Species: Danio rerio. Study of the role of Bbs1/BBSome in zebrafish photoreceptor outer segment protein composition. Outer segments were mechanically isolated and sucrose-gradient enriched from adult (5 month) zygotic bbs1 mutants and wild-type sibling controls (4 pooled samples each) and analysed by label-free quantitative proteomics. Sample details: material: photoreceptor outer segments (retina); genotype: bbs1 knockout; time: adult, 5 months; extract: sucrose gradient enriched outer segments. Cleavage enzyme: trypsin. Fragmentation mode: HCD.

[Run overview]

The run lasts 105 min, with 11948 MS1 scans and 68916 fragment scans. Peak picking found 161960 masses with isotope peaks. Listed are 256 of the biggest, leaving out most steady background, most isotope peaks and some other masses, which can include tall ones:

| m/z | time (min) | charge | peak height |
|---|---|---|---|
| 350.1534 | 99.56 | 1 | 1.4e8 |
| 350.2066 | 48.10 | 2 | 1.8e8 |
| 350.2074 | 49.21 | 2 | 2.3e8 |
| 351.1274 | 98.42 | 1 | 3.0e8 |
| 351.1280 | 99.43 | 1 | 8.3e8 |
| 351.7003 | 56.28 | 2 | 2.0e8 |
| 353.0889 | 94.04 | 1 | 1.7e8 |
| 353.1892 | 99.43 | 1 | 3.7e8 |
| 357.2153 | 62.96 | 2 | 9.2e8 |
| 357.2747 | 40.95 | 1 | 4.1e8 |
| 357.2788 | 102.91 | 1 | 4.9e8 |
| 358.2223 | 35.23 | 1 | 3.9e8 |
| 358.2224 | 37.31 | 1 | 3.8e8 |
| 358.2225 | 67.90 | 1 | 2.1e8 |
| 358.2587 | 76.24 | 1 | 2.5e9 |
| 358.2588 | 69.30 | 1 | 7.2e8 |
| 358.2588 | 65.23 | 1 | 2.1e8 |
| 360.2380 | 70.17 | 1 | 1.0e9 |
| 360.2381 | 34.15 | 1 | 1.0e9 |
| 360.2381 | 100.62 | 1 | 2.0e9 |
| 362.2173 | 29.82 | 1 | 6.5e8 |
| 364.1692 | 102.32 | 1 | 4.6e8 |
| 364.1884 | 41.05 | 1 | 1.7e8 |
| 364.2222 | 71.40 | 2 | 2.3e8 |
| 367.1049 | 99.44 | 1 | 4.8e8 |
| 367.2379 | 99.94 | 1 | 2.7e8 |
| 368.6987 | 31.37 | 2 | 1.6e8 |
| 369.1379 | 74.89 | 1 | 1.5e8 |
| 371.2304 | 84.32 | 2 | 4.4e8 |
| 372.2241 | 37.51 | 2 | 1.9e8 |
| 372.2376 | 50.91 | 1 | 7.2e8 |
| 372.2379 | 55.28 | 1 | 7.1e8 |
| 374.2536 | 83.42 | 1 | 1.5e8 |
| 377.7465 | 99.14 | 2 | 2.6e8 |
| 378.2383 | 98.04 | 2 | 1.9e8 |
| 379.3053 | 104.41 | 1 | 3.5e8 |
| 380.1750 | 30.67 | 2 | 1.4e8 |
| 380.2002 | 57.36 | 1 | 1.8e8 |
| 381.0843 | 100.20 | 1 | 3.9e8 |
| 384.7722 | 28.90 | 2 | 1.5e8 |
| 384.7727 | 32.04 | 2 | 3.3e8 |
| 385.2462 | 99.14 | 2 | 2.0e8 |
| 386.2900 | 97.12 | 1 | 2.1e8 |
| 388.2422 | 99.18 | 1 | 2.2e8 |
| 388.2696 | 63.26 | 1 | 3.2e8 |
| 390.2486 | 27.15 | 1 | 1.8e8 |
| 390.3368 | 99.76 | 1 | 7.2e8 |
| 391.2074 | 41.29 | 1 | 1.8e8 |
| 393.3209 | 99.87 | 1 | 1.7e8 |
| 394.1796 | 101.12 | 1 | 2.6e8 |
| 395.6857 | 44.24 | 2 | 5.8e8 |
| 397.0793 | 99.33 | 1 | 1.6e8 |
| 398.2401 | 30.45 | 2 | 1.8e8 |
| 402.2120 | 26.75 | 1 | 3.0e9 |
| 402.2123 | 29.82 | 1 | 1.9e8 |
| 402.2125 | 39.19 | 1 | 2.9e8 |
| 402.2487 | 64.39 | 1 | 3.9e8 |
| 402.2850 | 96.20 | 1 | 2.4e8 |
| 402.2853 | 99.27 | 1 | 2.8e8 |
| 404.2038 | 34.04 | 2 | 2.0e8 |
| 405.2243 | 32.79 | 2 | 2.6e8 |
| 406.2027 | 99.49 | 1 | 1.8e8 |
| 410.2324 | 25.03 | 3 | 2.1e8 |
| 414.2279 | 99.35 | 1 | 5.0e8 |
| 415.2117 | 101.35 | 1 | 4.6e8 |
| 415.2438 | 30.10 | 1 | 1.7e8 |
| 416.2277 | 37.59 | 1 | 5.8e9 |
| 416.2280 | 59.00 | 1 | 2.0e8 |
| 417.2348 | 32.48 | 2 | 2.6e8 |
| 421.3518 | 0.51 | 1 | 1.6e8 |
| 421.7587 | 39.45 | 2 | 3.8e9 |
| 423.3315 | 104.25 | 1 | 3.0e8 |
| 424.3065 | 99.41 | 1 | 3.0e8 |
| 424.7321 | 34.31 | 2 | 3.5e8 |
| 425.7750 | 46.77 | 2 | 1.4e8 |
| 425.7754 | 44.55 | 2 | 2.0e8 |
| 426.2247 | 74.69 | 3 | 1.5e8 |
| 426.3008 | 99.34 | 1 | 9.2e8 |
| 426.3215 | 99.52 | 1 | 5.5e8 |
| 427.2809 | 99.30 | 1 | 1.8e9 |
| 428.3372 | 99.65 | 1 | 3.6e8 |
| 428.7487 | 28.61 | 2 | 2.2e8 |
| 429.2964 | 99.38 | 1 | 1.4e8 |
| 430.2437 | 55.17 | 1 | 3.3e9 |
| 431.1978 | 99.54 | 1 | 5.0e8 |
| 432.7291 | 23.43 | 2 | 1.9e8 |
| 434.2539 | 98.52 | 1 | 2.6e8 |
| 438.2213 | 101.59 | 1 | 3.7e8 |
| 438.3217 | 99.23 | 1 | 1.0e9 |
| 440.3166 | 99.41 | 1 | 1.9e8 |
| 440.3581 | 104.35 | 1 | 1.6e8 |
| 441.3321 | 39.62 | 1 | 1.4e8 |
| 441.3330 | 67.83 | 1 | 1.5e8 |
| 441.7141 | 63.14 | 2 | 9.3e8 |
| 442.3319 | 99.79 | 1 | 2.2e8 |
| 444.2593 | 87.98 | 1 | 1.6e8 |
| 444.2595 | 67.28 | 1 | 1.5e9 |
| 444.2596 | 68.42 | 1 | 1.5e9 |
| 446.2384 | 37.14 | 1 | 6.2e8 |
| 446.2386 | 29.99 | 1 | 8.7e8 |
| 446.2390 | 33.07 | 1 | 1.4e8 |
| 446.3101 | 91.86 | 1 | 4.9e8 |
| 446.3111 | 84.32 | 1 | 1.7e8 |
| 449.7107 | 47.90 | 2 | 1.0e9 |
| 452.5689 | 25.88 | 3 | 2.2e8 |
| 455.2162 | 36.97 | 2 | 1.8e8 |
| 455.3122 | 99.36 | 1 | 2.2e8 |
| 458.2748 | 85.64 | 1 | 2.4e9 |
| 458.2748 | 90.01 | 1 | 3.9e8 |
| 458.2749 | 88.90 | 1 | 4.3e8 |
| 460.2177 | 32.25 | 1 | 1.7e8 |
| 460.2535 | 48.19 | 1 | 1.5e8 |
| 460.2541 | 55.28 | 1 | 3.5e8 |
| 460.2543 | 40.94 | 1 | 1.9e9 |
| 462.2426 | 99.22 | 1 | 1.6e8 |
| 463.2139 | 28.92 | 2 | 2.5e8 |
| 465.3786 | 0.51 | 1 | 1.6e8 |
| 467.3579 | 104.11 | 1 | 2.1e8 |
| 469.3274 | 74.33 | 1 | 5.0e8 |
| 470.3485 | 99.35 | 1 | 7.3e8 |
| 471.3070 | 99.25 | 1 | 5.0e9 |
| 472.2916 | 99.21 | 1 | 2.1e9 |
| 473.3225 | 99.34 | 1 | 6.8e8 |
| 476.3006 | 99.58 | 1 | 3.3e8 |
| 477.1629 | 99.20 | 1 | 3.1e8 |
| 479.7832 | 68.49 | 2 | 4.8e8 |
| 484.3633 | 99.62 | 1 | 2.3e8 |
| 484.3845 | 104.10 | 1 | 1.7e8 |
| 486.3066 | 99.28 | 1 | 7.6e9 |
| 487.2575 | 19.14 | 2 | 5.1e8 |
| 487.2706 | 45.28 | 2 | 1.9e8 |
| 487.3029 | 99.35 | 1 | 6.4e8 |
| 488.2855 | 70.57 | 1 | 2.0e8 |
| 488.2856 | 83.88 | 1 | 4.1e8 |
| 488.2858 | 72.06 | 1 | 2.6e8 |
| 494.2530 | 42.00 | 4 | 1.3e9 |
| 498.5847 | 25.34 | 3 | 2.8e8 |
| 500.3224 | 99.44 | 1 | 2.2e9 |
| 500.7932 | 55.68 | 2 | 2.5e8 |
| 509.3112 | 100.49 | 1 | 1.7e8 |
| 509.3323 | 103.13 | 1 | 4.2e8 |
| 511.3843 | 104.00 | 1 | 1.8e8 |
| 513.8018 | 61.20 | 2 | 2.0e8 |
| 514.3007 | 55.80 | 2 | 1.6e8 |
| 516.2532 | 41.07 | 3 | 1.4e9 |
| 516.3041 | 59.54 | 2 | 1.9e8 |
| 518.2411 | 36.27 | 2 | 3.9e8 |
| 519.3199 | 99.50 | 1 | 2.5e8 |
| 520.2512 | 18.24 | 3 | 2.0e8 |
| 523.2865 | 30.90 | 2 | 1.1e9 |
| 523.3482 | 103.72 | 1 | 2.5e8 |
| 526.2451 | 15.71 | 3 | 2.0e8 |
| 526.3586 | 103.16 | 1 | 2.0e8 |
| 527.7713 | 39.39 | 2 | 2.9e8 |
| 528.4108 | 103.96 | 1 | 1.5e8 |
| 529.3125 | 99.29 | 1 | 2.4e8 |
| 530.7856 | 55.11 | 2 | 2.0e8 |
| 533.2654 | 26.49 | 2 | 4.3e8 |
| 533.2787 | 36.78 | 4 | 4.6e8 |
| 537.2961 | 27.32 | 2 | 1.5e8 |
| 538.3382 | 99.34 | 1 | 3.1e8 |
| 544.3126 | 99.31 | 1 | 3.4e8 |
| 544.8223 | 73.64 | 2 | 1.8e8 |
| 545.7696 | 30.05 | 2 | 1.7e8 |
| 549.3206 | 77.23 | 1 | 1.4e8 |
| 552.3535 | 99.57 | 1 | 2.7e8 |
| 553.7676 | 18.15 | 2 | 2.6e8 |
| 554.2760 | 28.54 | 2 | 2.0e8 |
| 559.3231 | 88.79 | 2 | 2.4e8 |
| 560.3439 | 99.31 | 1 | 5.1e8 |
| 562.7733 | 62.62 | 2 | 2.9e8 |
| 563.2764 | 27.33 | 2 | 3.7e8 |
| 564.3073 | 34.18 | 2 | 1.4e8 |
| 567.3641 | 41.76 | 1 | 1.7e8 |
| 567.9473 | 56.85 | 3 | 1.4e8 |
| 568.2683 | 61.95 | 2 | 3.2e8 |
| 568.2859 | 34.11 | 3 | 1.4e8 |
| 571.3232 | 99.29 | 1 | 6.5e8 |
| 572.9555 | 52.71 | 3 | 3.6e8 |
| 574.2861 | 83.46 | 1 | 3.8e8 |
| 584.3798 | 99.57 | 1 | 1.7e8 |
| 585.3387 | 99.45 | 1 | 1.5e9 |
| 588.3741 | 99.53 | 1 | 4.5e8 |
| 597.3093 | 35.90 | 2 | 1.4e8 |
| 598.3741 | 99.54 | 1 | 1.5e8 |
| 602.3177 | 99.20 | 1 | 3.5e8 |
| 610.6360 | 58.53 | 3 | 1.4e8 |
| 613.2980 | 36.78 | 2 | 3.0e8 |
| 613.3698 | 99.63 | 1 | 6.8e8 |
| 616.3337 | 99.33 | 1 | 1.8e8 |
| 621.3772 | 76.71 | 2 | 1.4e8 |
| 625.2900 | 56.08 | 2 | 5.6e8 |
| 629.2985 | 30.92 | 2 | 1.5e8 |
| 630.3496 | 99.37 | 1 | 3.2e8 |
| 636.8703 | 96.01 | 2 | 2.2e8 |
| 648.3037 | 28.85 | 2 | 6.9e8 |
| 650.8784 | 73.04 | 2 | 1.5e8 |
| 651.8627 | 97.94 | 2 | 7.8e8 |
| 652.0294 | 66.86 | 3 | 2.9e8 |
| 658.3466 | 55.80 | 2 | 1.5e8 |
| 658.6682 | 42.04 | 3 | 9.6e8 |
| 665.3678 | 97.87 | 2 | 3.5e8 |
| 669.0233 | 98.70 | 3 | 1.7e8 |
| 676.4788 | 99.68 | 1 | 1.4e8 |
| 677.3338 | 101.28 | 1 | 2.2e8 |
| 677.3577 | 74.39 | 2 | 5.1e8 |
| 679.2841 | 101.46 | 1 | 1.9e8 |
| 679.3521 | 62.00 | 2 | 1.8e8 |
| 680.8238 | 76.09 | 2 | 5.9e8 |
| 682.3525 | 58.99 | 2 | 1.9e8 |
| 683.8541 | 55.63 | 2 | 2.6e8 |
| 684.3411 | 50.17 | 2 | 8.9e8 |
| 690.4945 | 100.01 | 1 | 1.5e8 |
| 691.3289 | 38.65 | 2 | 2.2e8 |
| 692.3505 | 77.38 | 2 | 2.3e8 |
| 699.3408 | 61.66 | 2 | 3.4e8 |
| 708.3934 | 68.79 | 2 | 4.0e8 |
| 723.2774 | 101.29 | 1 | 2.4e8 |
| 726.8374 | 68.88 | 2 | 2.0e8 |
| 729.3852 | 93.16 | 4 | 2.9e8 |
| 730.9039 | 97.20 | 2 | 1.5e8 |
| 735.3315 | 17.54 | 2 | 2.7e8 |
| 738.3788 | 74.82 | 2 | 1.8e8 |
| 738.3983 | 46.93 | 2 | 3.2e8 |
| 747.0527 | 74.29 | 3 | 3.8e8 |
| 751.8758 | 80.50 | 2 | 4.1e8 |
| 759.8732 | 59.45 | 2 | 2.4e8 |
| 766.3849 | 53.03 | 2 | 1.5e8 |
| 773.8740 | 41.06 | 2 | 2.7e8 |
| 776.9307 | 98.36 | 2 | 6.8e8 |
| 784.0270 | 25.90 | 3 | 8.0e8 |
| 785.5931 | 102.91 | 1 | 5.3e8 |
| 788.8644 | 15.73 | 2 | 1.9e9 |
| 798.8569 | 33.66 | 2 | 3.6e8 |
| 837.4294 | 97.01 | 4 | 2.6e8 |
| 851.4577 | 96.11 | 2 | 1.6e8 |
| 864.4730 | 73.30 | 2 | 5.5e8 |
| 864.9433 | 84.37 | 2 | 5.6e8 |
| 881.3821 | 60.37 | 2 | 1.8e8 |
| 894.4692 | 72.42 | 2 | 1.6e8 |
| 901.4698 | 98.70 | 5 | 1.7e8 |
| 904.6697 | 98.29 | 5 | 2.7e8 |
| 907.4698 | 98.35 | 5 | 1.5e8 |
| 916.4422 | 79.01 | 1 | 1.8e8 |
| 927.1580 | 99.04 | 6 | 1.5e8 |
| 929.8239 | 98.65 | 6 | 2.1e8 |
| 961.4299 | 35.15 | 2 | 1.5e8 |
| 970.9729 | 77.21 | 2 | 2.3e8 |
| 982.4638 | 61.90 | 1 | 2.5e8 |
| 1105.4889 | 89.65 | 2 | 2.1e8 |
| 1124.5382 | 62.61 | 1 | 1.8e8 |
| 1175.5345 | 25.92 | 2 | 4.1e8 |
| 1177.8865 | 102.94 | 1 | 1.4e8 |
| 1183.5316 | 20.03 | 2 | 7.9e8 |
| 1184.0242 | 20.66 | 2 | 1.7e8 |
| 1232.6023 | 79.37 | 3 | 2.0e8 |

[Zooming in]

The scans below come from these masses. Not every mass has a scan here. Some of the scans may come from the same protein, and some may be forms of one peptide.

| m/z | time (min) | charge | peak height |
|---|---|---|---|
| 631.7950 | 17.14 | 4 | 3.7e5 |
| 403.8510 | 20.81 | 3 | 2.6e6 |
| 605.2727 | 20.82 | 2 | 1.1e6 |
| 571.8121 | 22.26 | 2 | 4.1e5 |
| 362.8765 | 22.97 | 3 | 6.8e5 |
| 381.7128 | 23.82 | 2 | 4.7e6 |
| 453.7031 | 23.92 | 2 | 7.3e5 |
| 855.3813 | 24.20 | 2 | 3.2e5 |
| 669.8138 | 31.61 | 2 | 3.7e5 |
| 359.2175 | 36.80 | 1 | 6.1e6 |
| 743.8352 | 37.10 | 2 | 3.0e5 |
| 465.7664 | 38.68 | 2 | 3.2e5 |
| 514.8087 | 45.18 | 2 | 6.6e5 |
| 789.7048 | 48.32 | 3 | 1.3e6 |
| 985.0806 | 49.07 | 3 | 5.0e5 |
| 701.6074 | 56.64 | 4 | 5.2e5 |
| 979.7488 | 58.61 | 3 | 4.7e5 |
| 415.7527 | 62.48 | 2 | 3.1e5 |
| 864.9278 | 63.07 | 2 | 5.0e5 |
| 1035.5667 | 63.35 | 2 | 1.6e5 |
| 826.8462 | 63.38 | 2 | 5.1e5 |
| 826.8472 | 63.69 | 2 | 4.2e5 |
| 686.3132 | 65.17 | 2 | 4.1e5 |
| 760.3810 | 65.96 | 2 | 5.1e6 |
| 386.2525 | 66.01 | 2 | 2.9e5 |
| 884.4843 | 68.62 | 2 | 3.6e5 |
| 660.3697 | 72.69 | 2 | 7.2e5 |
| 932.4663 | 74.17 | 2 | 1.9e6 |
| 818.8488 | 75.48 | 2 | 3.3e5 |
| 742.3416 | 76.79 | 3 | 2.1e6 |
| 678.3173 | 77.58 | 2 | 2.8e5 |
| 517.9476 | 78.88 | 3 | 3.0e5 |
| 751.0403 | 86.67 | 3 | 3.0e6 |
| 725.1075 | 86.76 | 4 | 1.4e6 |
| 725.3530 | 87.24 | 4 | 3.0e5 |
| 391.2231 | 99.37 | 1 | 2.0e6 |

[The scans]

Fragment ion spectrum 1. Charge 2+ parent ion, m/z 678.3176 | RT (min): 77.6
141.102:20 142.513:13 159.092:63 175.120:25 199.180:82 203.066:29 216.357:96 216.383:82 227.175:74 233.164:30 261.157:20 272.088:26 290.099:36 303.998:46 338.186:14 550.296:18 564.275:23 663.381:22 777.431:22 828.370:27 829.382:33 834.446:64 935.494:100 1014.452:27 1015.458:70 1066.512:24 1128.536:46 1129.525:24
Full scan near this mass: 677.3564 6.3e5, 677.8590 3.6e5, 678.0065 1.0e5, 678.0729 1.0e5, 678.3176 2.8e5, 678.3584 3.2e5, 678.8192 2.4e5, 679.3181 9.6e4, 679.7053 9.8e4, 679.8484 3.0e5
Likeliest peptide: SDSMTGNLDFLR
Conf.: firm, 99%
Annotation: y1 (175.120), b2 (203.066), b3-H2O (272.088), b3 (290.099), y4 (550.296), y5 (663.381), y6 (777.431), y7 (834.446), y8 (935.494)

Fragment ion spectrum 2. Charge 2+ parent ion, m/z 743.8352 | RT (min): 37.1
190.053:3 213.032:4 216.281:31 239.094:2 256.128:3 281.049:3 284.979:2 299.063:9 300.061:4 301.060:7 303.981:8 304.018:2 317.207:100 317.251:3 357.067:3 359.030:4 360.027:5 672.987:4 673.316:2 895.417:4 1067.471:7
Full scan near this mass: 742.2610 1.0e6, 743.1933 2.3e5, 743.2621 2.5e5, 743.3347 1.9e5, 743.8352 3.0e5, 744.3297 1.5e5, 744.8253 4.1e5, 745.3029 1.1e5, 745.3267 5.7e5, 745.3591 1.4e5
Likeliest peptide: GPTYGDGSENLYGR at M+1
Conf.: tentative, 60%
Annotation: b3 (256.128), y8 (895.417), y10 (1067.471)

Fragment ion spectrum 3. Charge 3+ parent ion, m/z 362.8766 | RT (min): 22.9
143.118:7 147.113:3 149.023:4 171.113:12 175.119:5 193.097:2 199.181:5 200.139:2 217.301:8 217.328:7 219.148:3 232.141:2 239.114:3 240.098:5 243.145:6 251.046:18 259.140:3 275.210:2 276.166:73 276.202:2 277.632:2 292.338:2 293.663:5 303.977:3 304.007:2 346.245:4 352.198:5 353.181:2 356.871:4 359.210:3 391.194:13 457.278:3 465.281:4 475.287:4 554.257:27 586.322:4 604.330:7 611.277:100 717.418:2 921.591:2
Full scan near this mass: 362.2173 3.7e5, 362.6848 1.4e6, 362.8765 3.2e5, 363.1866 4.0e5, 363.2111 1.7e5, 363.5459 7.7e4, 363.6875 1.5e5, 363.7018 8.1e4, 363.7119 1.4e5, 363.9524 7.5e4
Likeliest peptide: QQLIEEAKK
Conf.: firm, 99%
Annotation: y1 (147.113), b2-H2O (239.114), b2-NH3 (240.098), y2 (275.210), y5-H2O++ (293.663), y3 (346.245), b3-H2O (352.198), b3-NH3 (353.181), precursor-H2O+++ (356.871), y6++ (359.210), y4-H2O (457.278), b4-H2O (465.281), y4 (475.287), y5-H2O (586.322), y5 (604.330), y6 (717.418)

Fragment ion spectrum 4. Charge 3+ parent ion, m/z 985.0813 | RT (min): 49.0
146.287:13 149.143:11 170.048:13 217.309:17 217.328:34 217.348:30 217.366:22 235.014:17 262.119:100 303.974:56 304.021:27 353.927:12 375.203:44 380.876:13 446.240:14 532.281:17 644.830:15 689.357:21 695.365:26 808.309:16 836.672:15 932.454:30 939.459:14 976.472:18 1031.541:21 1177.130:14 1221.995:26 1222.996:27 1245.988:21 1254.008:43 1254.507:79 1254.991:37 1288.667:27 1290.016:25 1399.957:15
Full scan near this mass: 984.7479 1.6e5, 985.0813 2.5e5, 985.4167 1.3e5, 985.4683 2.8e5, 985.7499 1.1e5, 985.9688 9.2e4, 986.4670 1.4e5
Likeliest peptide: FNIAPDM(+15.99)DSSSTNSNEYTNYQDHASK at M+1
Conf.: tentative, 60%
Annotation: b2 (262.119), b3 (375.203), b4 (446.240), y22-CH4SO++ (1221.995), y22++ (1254.008), y22++ isotope (1254.507)

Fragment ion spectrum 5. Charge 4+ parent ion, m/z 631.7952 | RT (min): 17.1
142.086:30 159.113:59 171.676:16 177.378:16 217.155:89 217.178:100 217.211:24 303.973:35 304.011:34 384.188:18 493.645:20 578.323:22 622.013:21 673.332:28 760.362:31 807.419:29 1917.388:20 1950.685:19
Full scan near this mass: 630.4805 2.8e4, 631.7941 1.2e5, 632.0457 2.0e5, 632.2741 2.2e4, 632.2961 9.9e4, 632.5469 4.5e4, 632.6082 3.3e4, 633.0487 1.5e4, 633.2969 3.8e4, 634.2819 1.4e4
Likeliest peptide: no reliable match

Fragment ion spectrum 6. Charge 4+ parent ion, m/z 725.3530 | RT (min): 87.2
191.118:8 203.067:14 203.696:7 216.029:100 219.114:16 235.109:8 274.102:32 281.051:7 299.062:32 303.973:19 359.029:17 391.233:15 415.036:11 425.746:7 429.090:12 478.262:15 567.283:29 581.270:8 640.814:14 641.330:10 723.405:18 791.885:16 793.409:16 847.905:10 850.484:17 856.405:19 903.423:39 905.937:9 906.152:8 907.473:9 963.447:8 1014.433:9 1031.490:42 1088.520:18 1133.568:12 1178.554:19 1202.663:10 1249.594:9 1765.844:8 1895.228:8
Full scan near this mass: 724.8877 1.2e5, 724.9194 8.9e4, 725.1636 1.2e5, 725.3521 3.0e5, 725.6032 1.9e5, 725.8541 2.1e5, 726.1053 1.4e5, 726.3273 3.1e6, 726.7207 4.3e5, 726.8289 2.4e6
Likeliest peptide: VPLN(+0.98)GIQYSDVEAESQNFLSDHHLGK
Conf.: tentative, 50%
Annotation: b7 (723.405), y14++ (791.885), y7 (793.409), y15-NH3++ (847.905), y15++ (856.405), y16++ (905.937), y17++ (963.447), b10 (1088.520)

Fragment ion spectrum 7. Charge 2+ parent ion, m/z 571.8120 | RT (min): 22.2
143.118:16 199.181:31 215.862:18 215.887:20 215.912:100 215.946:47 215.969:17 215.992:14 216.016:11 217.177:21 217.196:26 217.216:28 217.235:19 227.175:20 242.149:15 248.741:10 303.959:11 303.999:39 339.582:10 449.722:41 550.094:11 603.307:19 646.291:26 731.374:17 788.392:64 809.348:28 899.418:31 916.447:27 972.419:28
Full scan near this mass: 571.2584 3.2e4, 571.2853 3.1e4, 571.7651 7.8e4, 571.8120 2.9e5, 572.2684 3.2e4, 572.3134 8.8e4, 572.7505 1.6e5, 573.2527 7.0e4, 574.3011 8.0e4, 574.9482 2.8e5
Likeliest peptide: ILQGGAAEQAGK
Conf.: good, 90%
Annotation: a2 (199.181), b2 (227.175), y10-H2O++ (449.722), y6 (603.307), y8 (731.374), y9 (788.392), y10-NH3 (899.418), y10 (916.447)

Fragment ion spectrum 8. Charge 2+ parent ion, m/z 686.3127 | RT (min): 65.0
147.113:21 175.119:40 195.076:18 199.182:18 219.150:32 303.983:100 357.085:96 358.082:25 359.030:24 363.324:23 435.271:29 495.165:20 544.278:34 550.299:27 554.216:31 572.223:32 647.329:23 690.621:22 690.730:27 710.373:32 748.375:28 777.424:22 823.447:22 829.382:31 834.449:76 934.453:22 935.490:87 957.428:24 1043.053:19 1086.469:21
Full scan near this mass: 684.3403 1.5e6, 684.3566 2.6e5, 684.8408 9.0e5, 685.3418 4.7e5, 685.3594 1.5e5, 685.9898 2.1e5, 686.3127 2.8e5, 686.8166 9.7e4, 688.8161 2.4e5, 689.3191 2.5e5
Relative to scan 1, this peptide measures about 15.99 Da heavier. The peaks in common include scan 1's y1, y4, y6, y7 and y8.
Likeliest peptide: SDSM(+15.99)TGNLDFLR
Conf.: firm, 99%
Annotation: y1 (175.119), y3 (435.271), y4 (550.299), y6 (777.424), y7 (834.449), y8 (935.490)

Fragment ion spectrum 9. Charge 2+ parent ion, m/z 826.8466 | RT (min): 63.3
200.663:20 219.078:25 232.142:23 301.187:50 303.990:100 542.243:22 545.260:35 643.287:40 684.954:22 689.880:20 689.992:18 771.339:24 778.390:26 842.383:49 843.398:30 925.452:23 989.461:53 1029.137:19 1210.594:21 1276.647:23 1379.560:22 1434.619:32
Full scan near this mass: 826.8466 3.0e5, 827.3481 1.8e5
Likeliest peptide: AM(+15.99)GSDWFAQTYM(+15.99)GR
Conf.: firm, 99%
Annotation: b2 (219.078), y2 (232.142), y4 (542.243), y5 (643.287), y6 (771.339), y7-CH4SO (778.390), y7 (842.383), y8-CH4SO (925.452), y8 (989.461), y12 (1434.619)

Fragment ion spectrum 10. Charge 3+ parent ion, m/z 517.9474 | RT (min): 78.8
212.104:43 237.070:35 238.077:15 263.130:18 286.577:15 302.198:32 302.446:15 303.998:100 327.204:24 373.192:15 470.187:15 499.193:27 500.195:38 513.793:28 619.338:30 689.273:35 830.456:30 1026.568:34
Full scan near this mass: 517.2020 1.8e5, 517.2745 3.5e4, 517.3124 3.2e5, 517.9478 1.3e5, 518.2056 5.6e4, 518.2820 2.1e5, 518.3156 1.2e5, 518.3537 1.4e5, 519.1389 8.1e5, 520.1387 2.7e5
Likeliest peptide: NSIPNPVLELYHR
Conf.: fair, 80%
Annotation: y8++ (513.793), y10++ (619.338), y6 (830.456), y8 (1026.568)

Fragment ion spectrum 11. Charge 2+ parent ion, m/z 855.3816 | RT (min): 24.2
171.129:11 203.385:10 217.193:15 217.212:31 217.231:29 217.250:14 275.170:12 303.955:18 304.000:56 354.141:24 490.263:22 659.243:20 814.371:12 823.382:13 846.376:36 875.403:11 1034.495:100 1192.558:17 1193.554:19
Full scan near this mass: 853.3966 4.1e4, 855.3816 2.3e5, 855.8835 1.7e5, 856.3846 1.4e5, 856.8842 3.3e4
Likeliest peptide: QNQM(+15.99)GTPNGFESQQK
Conf.: good, 90%
Annotation: y2 (275.170), b3-NH3 (354.141), y4 (490.263), b6-NH3 (659.243), y7 (823.382), precursor-H2O++ (846.376), y9 (1034.495), y11 (1192.558), y11 isotope (1193.554)

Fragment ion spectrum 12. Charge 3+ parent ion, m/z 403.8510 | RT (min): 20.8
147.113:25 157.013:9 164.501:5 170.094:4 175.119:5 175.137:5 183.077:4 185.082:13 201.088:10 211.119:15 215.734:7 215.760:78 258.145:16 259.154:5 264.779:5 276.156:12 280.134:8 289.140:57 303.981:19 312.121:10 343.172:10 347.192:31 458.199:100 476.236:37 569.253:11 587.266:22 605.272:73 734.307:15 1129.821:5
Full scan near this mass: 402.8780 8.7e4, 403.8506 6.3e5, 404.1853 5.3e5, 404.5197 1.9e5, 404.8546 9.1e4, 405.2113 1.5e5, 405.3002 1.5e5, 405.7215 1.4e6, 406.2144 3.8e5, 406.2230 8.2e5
Likeliest peptide: ARDDFEEAEK
Conf.: firm, 99%
Annotation: y1 (147.113), int EA-H2O (183.077), int EA (201.088), b2-NH3 (211.119), y2-H2O (258.145), y2 (276.156), b3 (343.172), y3 (347.192), b4 (458.199), y4 (476.236), b5 (605.272), b6 (734.307)

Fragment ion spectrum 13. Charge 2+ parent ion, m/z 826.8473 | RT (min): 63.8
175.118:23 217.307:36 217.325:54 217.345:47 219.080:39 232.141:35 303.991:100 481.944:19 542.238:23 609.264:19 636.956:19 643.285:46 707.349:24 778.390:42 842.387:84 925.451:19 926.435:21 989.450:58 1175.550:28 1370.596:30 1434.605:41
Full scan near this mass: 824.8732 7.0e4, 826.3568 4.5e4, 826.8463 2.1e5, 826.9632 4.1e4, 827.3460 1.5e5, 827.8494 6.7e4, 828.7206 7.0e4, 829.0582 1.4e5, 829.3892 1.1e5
Same precursor as scan 9. Shared peaks include scan 9's b2, y2, y4, y5, y7, y8 and y12.
Likeliest peptide: AM(+15.99)GSDWFAQTYM(+15.99)GR
Conf.: firm, 99%
Annotation: y1 (175.118), b2 (219.080), y2 (232.141), y4 (542.238), y5 (643.285), y6-CH4SO (707.349), y7 (842.387), y8-CH4SO (925.451), y8 (989.450), y12 (1434.605)

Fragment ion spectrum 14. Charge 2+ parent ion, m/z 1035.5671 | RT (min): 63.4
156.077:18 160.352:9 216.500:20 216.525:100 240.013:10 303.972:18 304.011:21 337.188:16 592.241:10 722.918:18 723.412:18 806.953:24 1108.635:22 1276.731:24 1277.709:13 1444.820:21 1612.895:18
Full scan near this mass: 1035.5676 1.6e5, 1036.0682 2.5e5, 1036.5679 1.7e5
Likeliest peptide: SDIAAPAPAPAPAPTPAVAIGSK
Conf.: tentative, 60%
Annotation: int APAP (337.188), y16++ (722.918), y18++ (806.953), y12 (1108.635), y14 (1276.731), y16 (1444.820), y18 (1612.895)

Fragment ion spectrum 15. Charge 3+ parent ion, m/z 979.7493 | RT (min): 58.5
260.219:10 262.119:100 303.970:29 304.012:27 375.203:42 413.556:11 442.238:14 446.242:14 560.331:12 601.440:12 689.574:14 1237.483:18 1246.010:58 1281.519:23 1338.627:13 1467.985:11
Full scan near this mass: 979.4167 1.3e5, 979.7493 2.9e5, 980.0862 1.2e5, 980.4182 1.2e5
Likeliest peptide: FNIAPDMDSSSTNSNEYTNYQDHASK at M+1
Conf.: tentative, 60%
Annotation: b2 (262.119), b3 (375.203), y4 (442.238), b4 (446.242), y22-NH3++ (1237.483), y22++ (1246.010), y23++ (1281.519)

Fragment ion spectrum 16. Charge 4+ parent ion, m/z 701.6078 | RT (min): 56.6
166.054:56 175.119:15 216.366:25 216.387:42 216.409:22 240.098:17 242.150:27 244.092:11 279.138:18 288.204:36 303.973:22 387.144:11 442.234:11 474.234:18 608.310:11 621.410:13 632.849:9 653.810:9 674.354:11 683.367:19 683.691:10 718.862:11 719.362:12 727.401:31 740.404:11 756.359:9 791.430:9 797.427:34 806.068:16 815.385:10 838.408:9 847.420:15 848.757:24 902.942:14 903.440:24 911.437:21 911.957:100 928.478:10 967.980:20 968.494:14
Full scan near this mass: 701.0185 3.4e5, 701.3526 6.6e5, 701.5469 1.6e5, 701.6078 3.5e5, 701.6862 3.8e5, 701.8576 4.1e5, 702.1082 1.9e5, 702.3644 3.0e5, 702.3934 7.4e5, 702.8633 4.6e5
Likeliest peptide: LQQQQELLEQQLQQHHQNASFAR at M+1
Conf.: tentative, 60%
Annotation: y1 (175.119), b2 (242.150), b5-H2O (608.310), y11-NH3++ (653.810), y12++ (718.862), y12++ isotope (719.362), y14-NH3++ (838.408), y15++ (911.437), b15-NH3++ (928.478), y16++ (967.980)

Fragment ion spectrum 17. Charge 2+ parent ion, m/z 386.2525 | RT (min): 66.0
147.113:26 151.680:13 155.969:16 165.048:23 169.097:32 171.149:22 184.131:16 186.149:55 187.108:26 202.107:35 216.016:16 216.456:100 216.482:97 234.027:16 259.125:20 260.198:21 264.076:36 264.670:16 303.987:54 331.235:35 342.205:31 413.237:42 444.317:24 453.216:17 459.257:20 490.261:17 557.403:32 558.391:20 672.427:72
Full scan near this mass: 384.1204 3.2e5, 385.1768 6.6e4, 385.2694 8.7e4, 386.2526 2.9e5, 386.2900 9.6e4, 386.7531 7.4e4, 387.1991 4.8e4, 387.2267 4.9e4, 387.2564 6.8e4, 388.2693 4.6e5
Likeliest peptide: VDLLAIK
Conf.: good, 95%
Annotation: y1 (147.113), a2 (187.108), y2 (260.198), y3 (331.235), int DLL (342.205), int DLLA (413.237), y4 (444.317), y5 (557.403), y6 (672.427)

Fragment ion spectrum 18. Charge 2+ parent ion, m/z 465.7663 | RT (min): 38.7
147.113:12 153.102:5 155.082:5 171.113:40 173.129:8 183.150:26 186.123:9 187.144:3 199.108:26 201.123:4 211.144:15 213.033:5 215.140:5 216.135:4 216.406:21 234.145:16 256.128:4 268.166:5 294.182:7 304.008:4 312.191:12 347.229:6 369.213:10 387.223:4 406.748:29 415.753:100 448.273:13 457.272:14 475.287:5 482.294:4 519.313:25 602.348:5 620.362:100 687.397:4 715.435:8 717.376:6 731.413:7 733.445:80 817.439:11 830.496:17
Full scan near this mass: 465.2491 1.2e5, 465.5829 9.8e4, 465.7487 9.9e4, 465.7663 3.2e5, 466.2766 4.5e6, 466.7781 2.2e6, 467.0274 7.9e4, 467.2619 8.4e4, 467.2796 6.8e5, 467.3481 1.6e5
Likeliest peptide: LGDAVSALGK
Conf.: good, 90%
Annotation: y1 (147.113), b2-H2O (153.102), b2 (171.113), y2-H2O (186.123), y5-H2O (457.272), y5 (475.287), y9 (817.439)

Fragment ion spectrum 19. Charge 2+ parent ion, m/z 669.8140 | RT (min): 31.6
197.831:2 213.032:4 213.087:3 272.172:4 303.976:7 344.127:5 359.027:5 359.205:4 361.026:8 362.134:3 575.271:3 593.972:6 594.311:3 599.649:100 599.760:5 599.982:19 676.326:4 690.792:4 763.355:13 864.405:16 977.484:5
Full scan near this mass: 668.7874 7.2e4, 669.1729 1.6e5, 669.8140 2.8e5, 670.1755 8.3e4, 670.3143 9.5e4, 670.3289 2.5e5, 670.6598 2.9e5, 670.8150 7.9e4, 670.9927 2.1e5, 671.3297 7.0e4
Likeliest peptide: ETMLTSTSEPSR
Conf.: firm, 99%
Annotation: b2-H2O (213.087), b3-H2O (344.127), y3 (359.205), b3 (362.134), y5 (575.271), y6 (676.326), y7 (763.355), y8 (864.405), y9 (977.484)

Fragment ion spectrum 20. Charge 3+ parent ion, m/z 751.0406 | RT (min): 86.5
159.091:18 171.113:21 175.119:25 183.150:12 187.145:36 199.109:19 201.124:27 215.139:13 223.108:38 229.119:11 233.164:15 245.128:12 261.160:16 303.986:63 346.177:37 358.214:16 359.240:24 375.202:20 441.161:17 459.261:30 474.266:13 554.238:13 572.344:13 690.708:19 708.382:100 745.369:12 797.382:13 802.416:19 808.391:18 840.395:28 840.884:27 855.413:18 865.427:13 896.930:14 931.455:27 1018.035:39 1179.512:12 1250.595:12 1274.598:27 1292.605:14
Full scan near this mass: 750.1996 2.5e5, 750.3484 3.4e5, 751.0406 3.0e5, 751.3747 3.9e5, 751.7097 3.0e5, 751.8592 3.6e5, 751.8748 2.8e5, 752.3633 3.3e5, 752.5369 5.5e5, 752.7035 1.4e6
Likeliest peptide: TPFLLSGTTYSDLM(+15.99)PHDLAR
Conf.: good, 90%
Annotation: a2 (171.113), y1 (175.119), b2 (199.109), b3 (346.177), int PFL (358.214), y3 (359.240), b4 (459.261), y4 (474.266), b5 (572.344), y6 (708.382), precursor-NH3+++ (745.369), y15-CH4SO++ (808.391), y15++ (840.395), y7 (855.413), y16++ (896.930)

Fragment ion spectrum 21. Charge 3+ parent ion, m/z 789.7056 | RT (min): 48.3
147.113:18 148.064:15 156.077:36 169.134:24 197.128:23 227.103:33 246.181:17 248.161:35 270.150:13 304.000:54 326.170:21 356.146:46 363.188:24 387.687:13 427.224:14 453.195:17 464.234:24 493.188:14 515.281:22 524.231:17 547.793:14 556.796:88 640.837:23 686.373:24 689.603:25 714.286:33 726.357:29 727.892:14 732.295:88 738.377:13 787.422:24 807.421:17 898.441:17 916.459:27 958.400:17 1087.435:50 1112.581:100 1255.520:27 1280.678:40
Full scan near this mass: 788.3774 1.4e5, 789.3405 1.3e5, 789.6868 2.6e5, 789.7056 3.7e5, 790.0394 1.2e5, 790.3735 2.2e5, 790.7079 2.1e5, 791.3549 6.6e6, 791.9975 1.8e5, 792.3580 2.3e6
Likeliest peptide: YHSESQPEEPAPVETPVDEVK
Conf.: good, 90%
Annotation: y1 (147.113), int PV-CO (169.134), int PV (197.128), int PE (227.103), y2 (246.181), int PVE (326.170), int PEE (356.146), int PEEP (453.195), y10-H2O++ (547.793), y10++ (556.796), y12++ (640.837), y6 (686.373), b6-H2O (714.286), b6 (732.295), y7 (787.422), y8-H2O (898.441), y8 (916.459), b8 (958.400), b9 (1087.435), y10 (1112.581), b11 (1255.520), y12 (1280.678)

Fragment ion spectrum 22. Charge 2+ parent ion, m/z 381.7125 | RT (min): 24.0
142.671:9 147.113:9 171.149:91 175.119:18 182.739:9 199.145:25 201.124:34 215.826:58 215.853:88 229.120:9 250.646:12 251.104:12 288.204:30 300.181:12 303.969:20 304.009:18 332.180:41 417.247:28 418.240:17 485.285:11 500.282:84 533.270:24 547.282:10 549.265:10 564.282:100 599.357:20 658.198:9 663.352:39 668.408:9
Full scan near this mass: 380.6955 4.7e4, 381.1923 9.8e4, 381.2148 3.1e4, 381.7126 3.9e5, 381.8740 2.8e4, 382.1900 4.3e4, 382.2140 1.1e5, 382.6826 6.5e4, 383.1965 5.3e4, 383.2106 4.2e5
Likeliest peptide: VVC(+57.02)GVTK
Conf.: speculative, 30%
Annotation: y1 (147.113), a2 (171.149), b2 (199.145), y6++ (332.180), y5 (564.282), y6 (663.352)

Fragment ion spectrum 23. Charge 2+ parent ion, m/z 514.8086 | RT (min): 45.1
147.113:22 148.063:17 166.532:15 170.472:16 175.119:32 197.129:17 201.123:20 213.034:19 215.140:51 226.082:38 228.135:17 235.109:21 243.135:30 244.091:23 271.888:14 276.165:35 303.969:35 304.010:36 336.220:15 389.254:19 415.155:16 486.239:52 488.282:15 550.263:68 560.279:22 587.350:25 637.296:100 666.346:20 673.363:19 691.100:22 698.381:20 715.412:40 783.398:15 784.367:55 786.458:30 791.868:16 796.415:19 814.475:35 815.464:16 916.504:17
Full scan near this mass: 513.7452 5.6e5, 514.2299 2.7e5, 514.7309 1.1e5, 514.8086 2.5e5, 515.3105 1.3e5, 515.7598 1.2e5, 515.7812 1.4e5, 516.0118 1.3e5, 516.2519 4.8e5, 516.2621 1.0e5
Likeliest peptide: LTVQVNNLK
Conf.: good, 95%
Annotation: y1 (147.113), b2-H2O (197.129), b2 (215.140), y4 (488.282), y5 (587.350), y6-NH3 (698.381), y6 (715.412), y7 (814.475)

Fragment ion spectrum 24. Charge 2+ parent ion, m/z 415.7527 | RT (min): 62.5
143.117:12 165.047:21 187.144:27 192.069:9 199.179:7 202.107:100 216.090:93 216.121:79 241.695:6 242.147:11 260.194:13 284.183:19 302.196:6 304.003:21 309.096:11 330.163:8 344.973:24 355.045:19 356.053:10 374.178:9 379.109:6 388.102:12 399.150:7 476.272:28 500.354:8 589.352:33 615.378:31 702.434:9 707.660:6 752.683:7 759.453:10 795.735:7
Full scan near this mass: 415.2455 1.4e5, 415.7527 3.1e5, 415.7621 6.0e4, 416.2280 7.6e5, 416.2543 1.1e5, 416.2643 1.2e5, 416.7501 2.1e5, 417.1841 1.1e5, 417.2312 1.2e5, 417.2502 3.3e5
Likeliest peptide: AGLLSELK
Conf.: firm, 99%
Annotation: b3 (242.147), y2 (260.194), y4 (476.272), y5 (589.352), y6 (702.434), y7 (759.453)

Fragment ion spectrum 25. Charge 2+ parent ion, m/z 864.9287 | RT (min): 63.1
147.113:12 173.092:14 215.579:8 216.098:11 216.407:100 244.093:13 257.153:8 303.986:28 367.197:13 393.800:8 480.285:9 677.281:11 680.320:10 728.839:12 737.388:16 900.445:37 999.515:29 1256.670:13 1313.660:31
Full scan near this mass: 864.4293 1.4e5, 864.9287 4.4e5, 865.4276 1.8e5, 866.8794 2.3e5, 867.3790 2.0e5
Likeliest peptide: TANEGGSLVYEQLGYK
Conf.: firm, 99%
Annotation: y1 (147.113), b2 (173.092), int NE-CO (216.098), int NE (244.093), y3 (367.197), y4 (480.285), y6 (737.388), y7 (900.445), y8 (999.515), y11 (1256.670), y12 (1313.660)

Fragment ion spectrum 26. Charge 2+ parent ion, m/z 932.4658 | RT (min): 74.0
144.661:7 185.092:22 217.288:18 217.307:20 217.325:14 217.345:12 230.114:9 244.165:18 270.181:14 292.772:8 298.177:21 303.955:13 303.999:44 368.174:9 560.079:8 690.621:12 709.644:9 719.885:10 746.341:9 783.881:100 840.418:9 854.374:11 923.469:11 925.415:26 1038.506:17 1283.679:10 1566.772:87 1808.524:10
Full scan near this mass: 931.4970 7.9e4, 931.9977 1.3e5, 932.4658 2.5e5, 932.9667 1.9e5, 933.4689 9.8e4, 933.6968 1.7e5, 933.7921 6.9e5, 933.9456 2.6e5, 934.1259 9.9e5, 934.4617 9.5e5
Likeliest peptide: (+42.01)-AAIPSSGSLIATHDYYR
Conf.: good, 90%
Annotation: b2 (185.092), a3 (270.181), b3 (298.177), y14++ (783.881), y15++ (840.418), y6 (854.374), precursor-H2O++ (923.469), y7 (925.415), y8 (1038.506), y14 (1566.772)

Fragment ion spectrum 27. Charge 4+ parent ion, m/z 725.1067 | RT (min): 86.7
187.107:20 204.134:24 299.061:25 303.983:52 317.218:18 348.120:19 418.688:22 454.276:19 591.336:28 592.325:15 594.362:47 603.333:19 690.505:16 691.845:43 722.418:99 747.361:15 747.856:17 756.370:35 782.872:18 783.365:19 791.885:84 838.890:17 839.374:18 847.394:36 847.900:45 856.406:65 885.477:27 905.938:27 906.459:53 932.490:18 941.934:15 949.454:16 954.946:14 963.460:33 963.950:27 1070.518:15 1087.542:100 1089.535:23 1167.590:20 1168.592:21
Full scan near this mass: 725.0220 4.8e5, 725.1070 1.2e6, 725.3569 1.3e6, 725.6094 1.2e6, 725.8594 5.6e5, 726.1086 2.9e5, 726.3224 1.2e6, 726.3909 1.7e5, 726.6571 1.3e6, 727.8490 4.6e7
Likeliest peptide: VPLNGIQYSDVEAESQNFLSDHHLGK
Conf.: firm, 98%
Annotation: y2-NH3 (187.107), y2 (204.134), y3 (317.218), y4 (454.276), y5 (591.336), b6 (594.362), y12++ (691.845), b7 (722.418), y13-H2O++ (747.361), y13-NH3++ (747.856), y13++ (756.370), y14-H2O++ (782.872), y14-NH3++ (783.365), y14++ (791.885), y15-H2O++ (847.394), y15-NH3++ (847.900), y15++ (856.406), b8 (885.477), y16++ (905.938), y17-NH3++ (954.946), y17++ (963.460), b10-NH3 (1070.518), b10 (1087.542), y10 (1167.590), b11-H2O (1168.592)

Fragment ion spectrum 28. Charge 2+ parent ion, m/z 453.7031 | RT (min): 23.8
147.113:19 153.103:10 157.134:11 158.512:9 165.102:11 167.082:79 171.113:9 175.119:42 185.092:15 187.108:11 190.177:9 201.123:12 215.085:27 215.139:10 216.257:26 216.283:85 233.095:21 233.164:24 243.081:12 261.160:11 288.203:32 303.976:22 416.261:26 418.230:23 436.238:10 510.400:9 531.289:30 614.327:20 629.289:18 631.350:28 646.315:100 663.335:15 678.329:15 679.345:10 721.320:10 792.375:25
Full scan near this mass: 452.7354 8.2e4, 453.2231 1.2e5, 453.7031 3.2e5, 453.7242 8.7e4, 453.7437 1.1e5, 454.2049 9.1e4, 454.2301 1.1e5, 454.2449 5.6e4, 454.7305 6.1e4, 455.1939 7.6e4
Likeliest peptide: EMDDQIR
Conf.: good, 90%
Annotation: y1 (175.119), a2 (233.095), b2-H2O (243.081), y2 (288.203), y3 (416.261), y4 (531.289), y5-NH3 (629.289), y5 (646.315)

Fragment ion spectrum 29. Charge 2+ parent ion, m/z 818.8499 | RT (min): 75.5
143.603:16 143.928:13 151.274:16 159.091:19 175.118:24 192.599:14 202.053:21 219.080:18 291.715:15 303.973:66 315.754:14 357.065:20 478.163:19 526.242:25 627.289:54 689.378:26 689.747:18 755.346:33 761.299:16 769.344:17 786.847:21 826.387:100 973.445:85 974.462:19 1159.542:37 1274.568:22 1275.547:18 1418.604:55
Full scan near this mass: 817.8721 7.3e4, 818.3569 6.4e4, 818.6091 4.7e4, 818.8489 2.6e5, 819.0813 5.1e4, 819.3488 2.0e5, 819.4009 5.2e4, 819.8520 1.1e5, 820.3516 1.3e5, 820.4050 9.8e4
Against scan 9, the neutral mass is about 15.99 Da lighter. The peaks in common include scan 9's b2. Shifted by that mass: that scan's y4 to 526.242, y5 to 627.289, y6 to 755.346, y7 to 826.387, y12 to 1418.604.
Likeliest peptide: AM(+15.99)GSDWFAQTYMGR
Conf.: firm, 99%
Annotation: Imm-W (159.091), y1 (175.118), b2 (219.080), b5 (478.163), y4 (526.242), y5 (627.289), y6 (755.346), precursor-CH4SO++ (786.847), y7 (826.387), y8 (973.445), y9 (1159.542), y10 (1274.568), y12 (1418.604)

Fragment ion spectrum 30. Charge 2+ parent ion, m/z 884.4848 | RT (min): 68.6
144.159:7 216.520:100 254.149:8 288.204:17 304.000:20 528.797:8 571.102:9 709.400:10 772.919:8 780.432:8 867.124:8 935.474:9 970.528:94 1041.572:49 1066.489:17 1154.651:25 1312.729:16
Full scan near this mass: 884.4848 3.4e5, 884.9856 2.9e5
Likeliest peptide: VVEQGTIAPGSNIVDLR
Conf.: good, 90%
Annotation: y2 (288.204), b7-H2O (709.400), b8-H2O (780.432), b10-NH3 (935.474), y9 (970.528), y10 (1041.572), y11 (1154.651), y13 (1312.729)

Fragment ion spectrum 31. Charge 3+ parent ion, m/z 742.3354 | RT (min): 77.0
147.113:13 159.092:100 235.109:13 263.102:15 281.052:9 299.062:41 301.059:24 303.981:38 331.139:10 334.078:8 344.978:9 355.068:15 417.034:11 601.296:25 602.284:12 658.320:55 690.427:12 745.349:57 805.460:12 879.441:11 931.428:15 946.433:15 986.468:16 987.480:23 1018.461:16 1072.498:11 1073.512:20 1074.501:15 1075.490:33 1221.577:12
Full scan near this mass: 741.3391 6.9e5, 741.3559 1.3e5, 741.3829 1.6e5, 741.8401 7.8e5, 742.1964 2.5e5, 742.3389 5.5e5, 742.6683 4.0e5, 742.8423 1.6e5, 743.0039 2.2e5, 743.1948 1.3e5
Likeliest peptide: FGGSETNLGTWGSWSGPENNK
Conf.: good, 90%
Annotation: y1 (147.113), Imm-W (159.092), b4-H2O (331.139), y5 (601.296), y6 (658.320), y7 (745.349), y8 (931.428), b10-H2O (946.433), y9 (1018.461), y10 (1075.490)

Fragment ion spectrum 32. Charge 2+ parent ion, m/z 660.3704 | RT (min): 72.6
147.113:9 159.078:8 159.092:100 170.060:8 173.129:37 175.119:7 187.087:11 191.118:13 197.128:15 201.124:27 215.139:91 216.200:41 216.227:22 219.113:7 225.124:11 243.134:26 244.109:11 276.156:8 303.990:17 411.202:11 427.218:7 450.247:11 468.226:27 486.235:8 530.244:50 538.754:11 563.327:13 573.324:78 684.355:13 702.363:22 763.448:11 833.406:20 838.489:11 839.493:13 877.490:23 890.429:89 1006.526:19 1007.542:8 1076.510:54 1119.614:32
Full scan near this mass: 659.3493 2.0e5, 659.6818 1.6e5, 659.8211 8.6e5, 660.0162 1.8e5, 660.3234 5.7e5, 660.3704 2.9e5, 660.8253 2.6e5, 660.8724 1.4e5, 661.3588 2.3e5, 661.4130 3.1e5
Likeliest peptide: TVLENTVLFQR
Conf.: firm, 99%
Annotation: a2 (173.129), y1 (175.119), b2 (201.124), y3 (450.247), y4 (563.327), y6 (763.448), y7 (877.490), y8 (1006.526), y9 (1119.614)
Probably mixed in: EIWGMEPSLEK, charge 2, m/z 659.82; its peaks: y1 (147.113), b2 (243.134), y2 (276.156), b4 (486.235), y5 (573.324), y6 (702.363), y7 (833.406), y8 (890.429), y9 (1076.510)

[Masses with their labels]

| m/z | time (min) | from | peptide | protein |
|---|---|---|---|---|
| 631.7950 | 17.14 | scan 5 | no label | - |
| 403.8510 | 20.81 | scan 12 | ARDDFEEAEK | prkcsh |
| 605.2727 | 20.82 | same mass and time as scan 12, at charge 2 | ARDDFEEAEK | prkcsh |
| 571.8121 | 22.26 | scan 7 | ILQGGAAEQAGK | bsnb |
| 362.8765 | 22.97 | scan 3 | QQLIEEAKK | prkcsh |
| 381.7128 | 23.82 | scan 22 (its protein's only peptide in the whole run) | VVC(+57.02)GVTK (only a guess) | rassf9, if the peptide is right (rests on one peptide) |
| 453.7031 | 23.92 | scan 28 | EMDDQIR | prkcsh |
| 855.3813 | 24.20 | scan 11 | QNQM(+15.99)GTPNGFESQQK | ppdpfa |
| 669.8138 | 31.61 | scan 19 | ETMLTSTSEPSR | prkcsh |
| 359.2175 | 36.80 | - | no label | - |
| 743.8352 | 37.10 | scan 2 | GPTYGDGSENLYGR at M+1 (uncertain) | bsnb, if the peptide is right |
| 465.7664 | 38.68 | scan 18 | LGDAVSALGK | bsnb |
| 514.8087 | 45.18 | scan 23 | LTVQVNNLK | crb1 |
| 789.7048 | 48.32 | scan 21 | YHSESQPEEPAPVETPVDEVK | prkcsh |
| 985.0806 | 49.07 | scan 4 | FNIAPDM(+15.99)DSSSTNSNEYTNYQDHASK at M+1 (uncertain) | slc38a2, if the peptide is right |
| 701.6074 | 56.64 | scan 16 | LQQQQELLEQQLQQHHQNASFAR at M+1 (uncertain) | bsnb, if the peptide is right |
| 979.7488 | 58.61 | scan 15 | FNIAPDMDSSSTNSNEYTNYQDHASK at M+1 (uncertain) | slc38a2, if the peptide is right |
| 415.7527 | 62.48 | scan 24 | AGLLSELK | bsnb |
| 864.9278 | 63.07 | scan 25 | TANEGGSLVYEQLGYK | slc38a2 |
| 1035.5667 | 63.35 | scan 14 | SDIAAPAPAPAPAPTPAVAIGSK (uncertain) | bsnb, if the peptide is right |
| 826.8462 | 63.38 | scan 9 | AM(+15.99)GSDWFAQTYM(+15.99)GR | hadhb |
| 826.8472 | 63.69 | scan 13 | AM(+15.99)GSDWFAQTYM(+15.99)GR | hadhb |
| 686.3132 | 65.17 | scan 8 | SDSM(+15.99)TGNLDFLR | crb1 |
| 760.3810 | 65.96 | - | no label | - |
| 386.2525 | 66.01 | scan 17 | VDLLAIK | Wiskott-Aldrich syndrome protein family member (A0A8M1P3G3) |
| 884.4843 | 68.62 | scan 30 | VVEQGTIAPGSNIVDLR | bsnb |
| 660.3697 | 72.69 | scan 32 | TVLENTVLFQR | crb1 |
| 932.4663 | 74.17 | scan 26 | (+42.01)-AAIPSSGSLIATHDYYR | ppdpfa |
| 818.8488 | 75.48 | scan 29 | AM(+15.99)GSDWFAQTYMGR | hadhb |
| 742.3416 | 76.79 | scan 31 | FGGSETNLGTWGSWSGPENNK | prkcsh |
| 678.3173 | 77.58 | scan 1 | SDSMTGNLDFLR | crb1 |
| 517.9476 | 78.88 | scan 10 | NSIPNPVLELYHR (uncertain) | Wiskott-Aldrich syndrome protein family member (A0A8M1P3G3), if the peptide is right |
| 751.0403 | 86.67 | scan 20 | TPFLLSGTTYSDLM(+15.99)PHDLAR | hadhb |
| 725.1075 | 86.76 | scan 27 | VPLNGIQYSDVEAESQNFLSDHHLGK | slc38a2 |
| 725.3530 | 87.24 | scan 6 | VPLN(+0.98)GIQYSDVEAESQNFLSDHHLGK (uncertain) | slc38a2, if the peptide is right |
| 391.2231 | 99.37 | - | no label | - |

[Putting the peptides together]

- Scans 1, 8, 23 and 32: 3 peptides of Protein crumbs homolog 1 isoform X1 (crb1, A0AB32TEP1). These scans cover residues 527-537, 775-783 and 1072-1083 of its 1428 residues.
- Scans 3, 12, 19, 21, 28 and 31: 6 peptides of Glucosidase 2 subunit beta (prkcsh, A0A8M2BBI5). These scans cover residues 190-198, 327-347, 417-426, 430-436, 483-503 and 532-543 of its 572 residues.
- Scans 7, 18, 24 and 30: 4 peptides of Protein bassoon isoform X1 (bsnb, A0A8M2B2S6). These scans cover residues 1371-1387, 2741-2748 and 3712-3733 of its 3739 residues. Scans 2, 14 and 16 may belong here too.
- Scans 9, 13, 20 and 29: 2 peptides of Trifunctional enzyme subunit beta, mitochondrial (hadhb, Q7ZTH6). These scans cover residues 59-78 and 389-402 of its 471 residues.
- Scans 11 and 26: 2 peptides of Pancreatic progenitor cell differentiation and proliferation factor A (ppdpfa, Q6PFP3). These scans cover residues 2-18 and 63-77 of its 117 residues.
- Scans 25 and 27: 2 peptides of Sodium-coupled neutral amino acid symporter 2 (slc38a2, Q5SPB1). These scans cover residues 37-62 and 128-143 of its 504 residues. Scans 4, 6 and 15 may belong here too.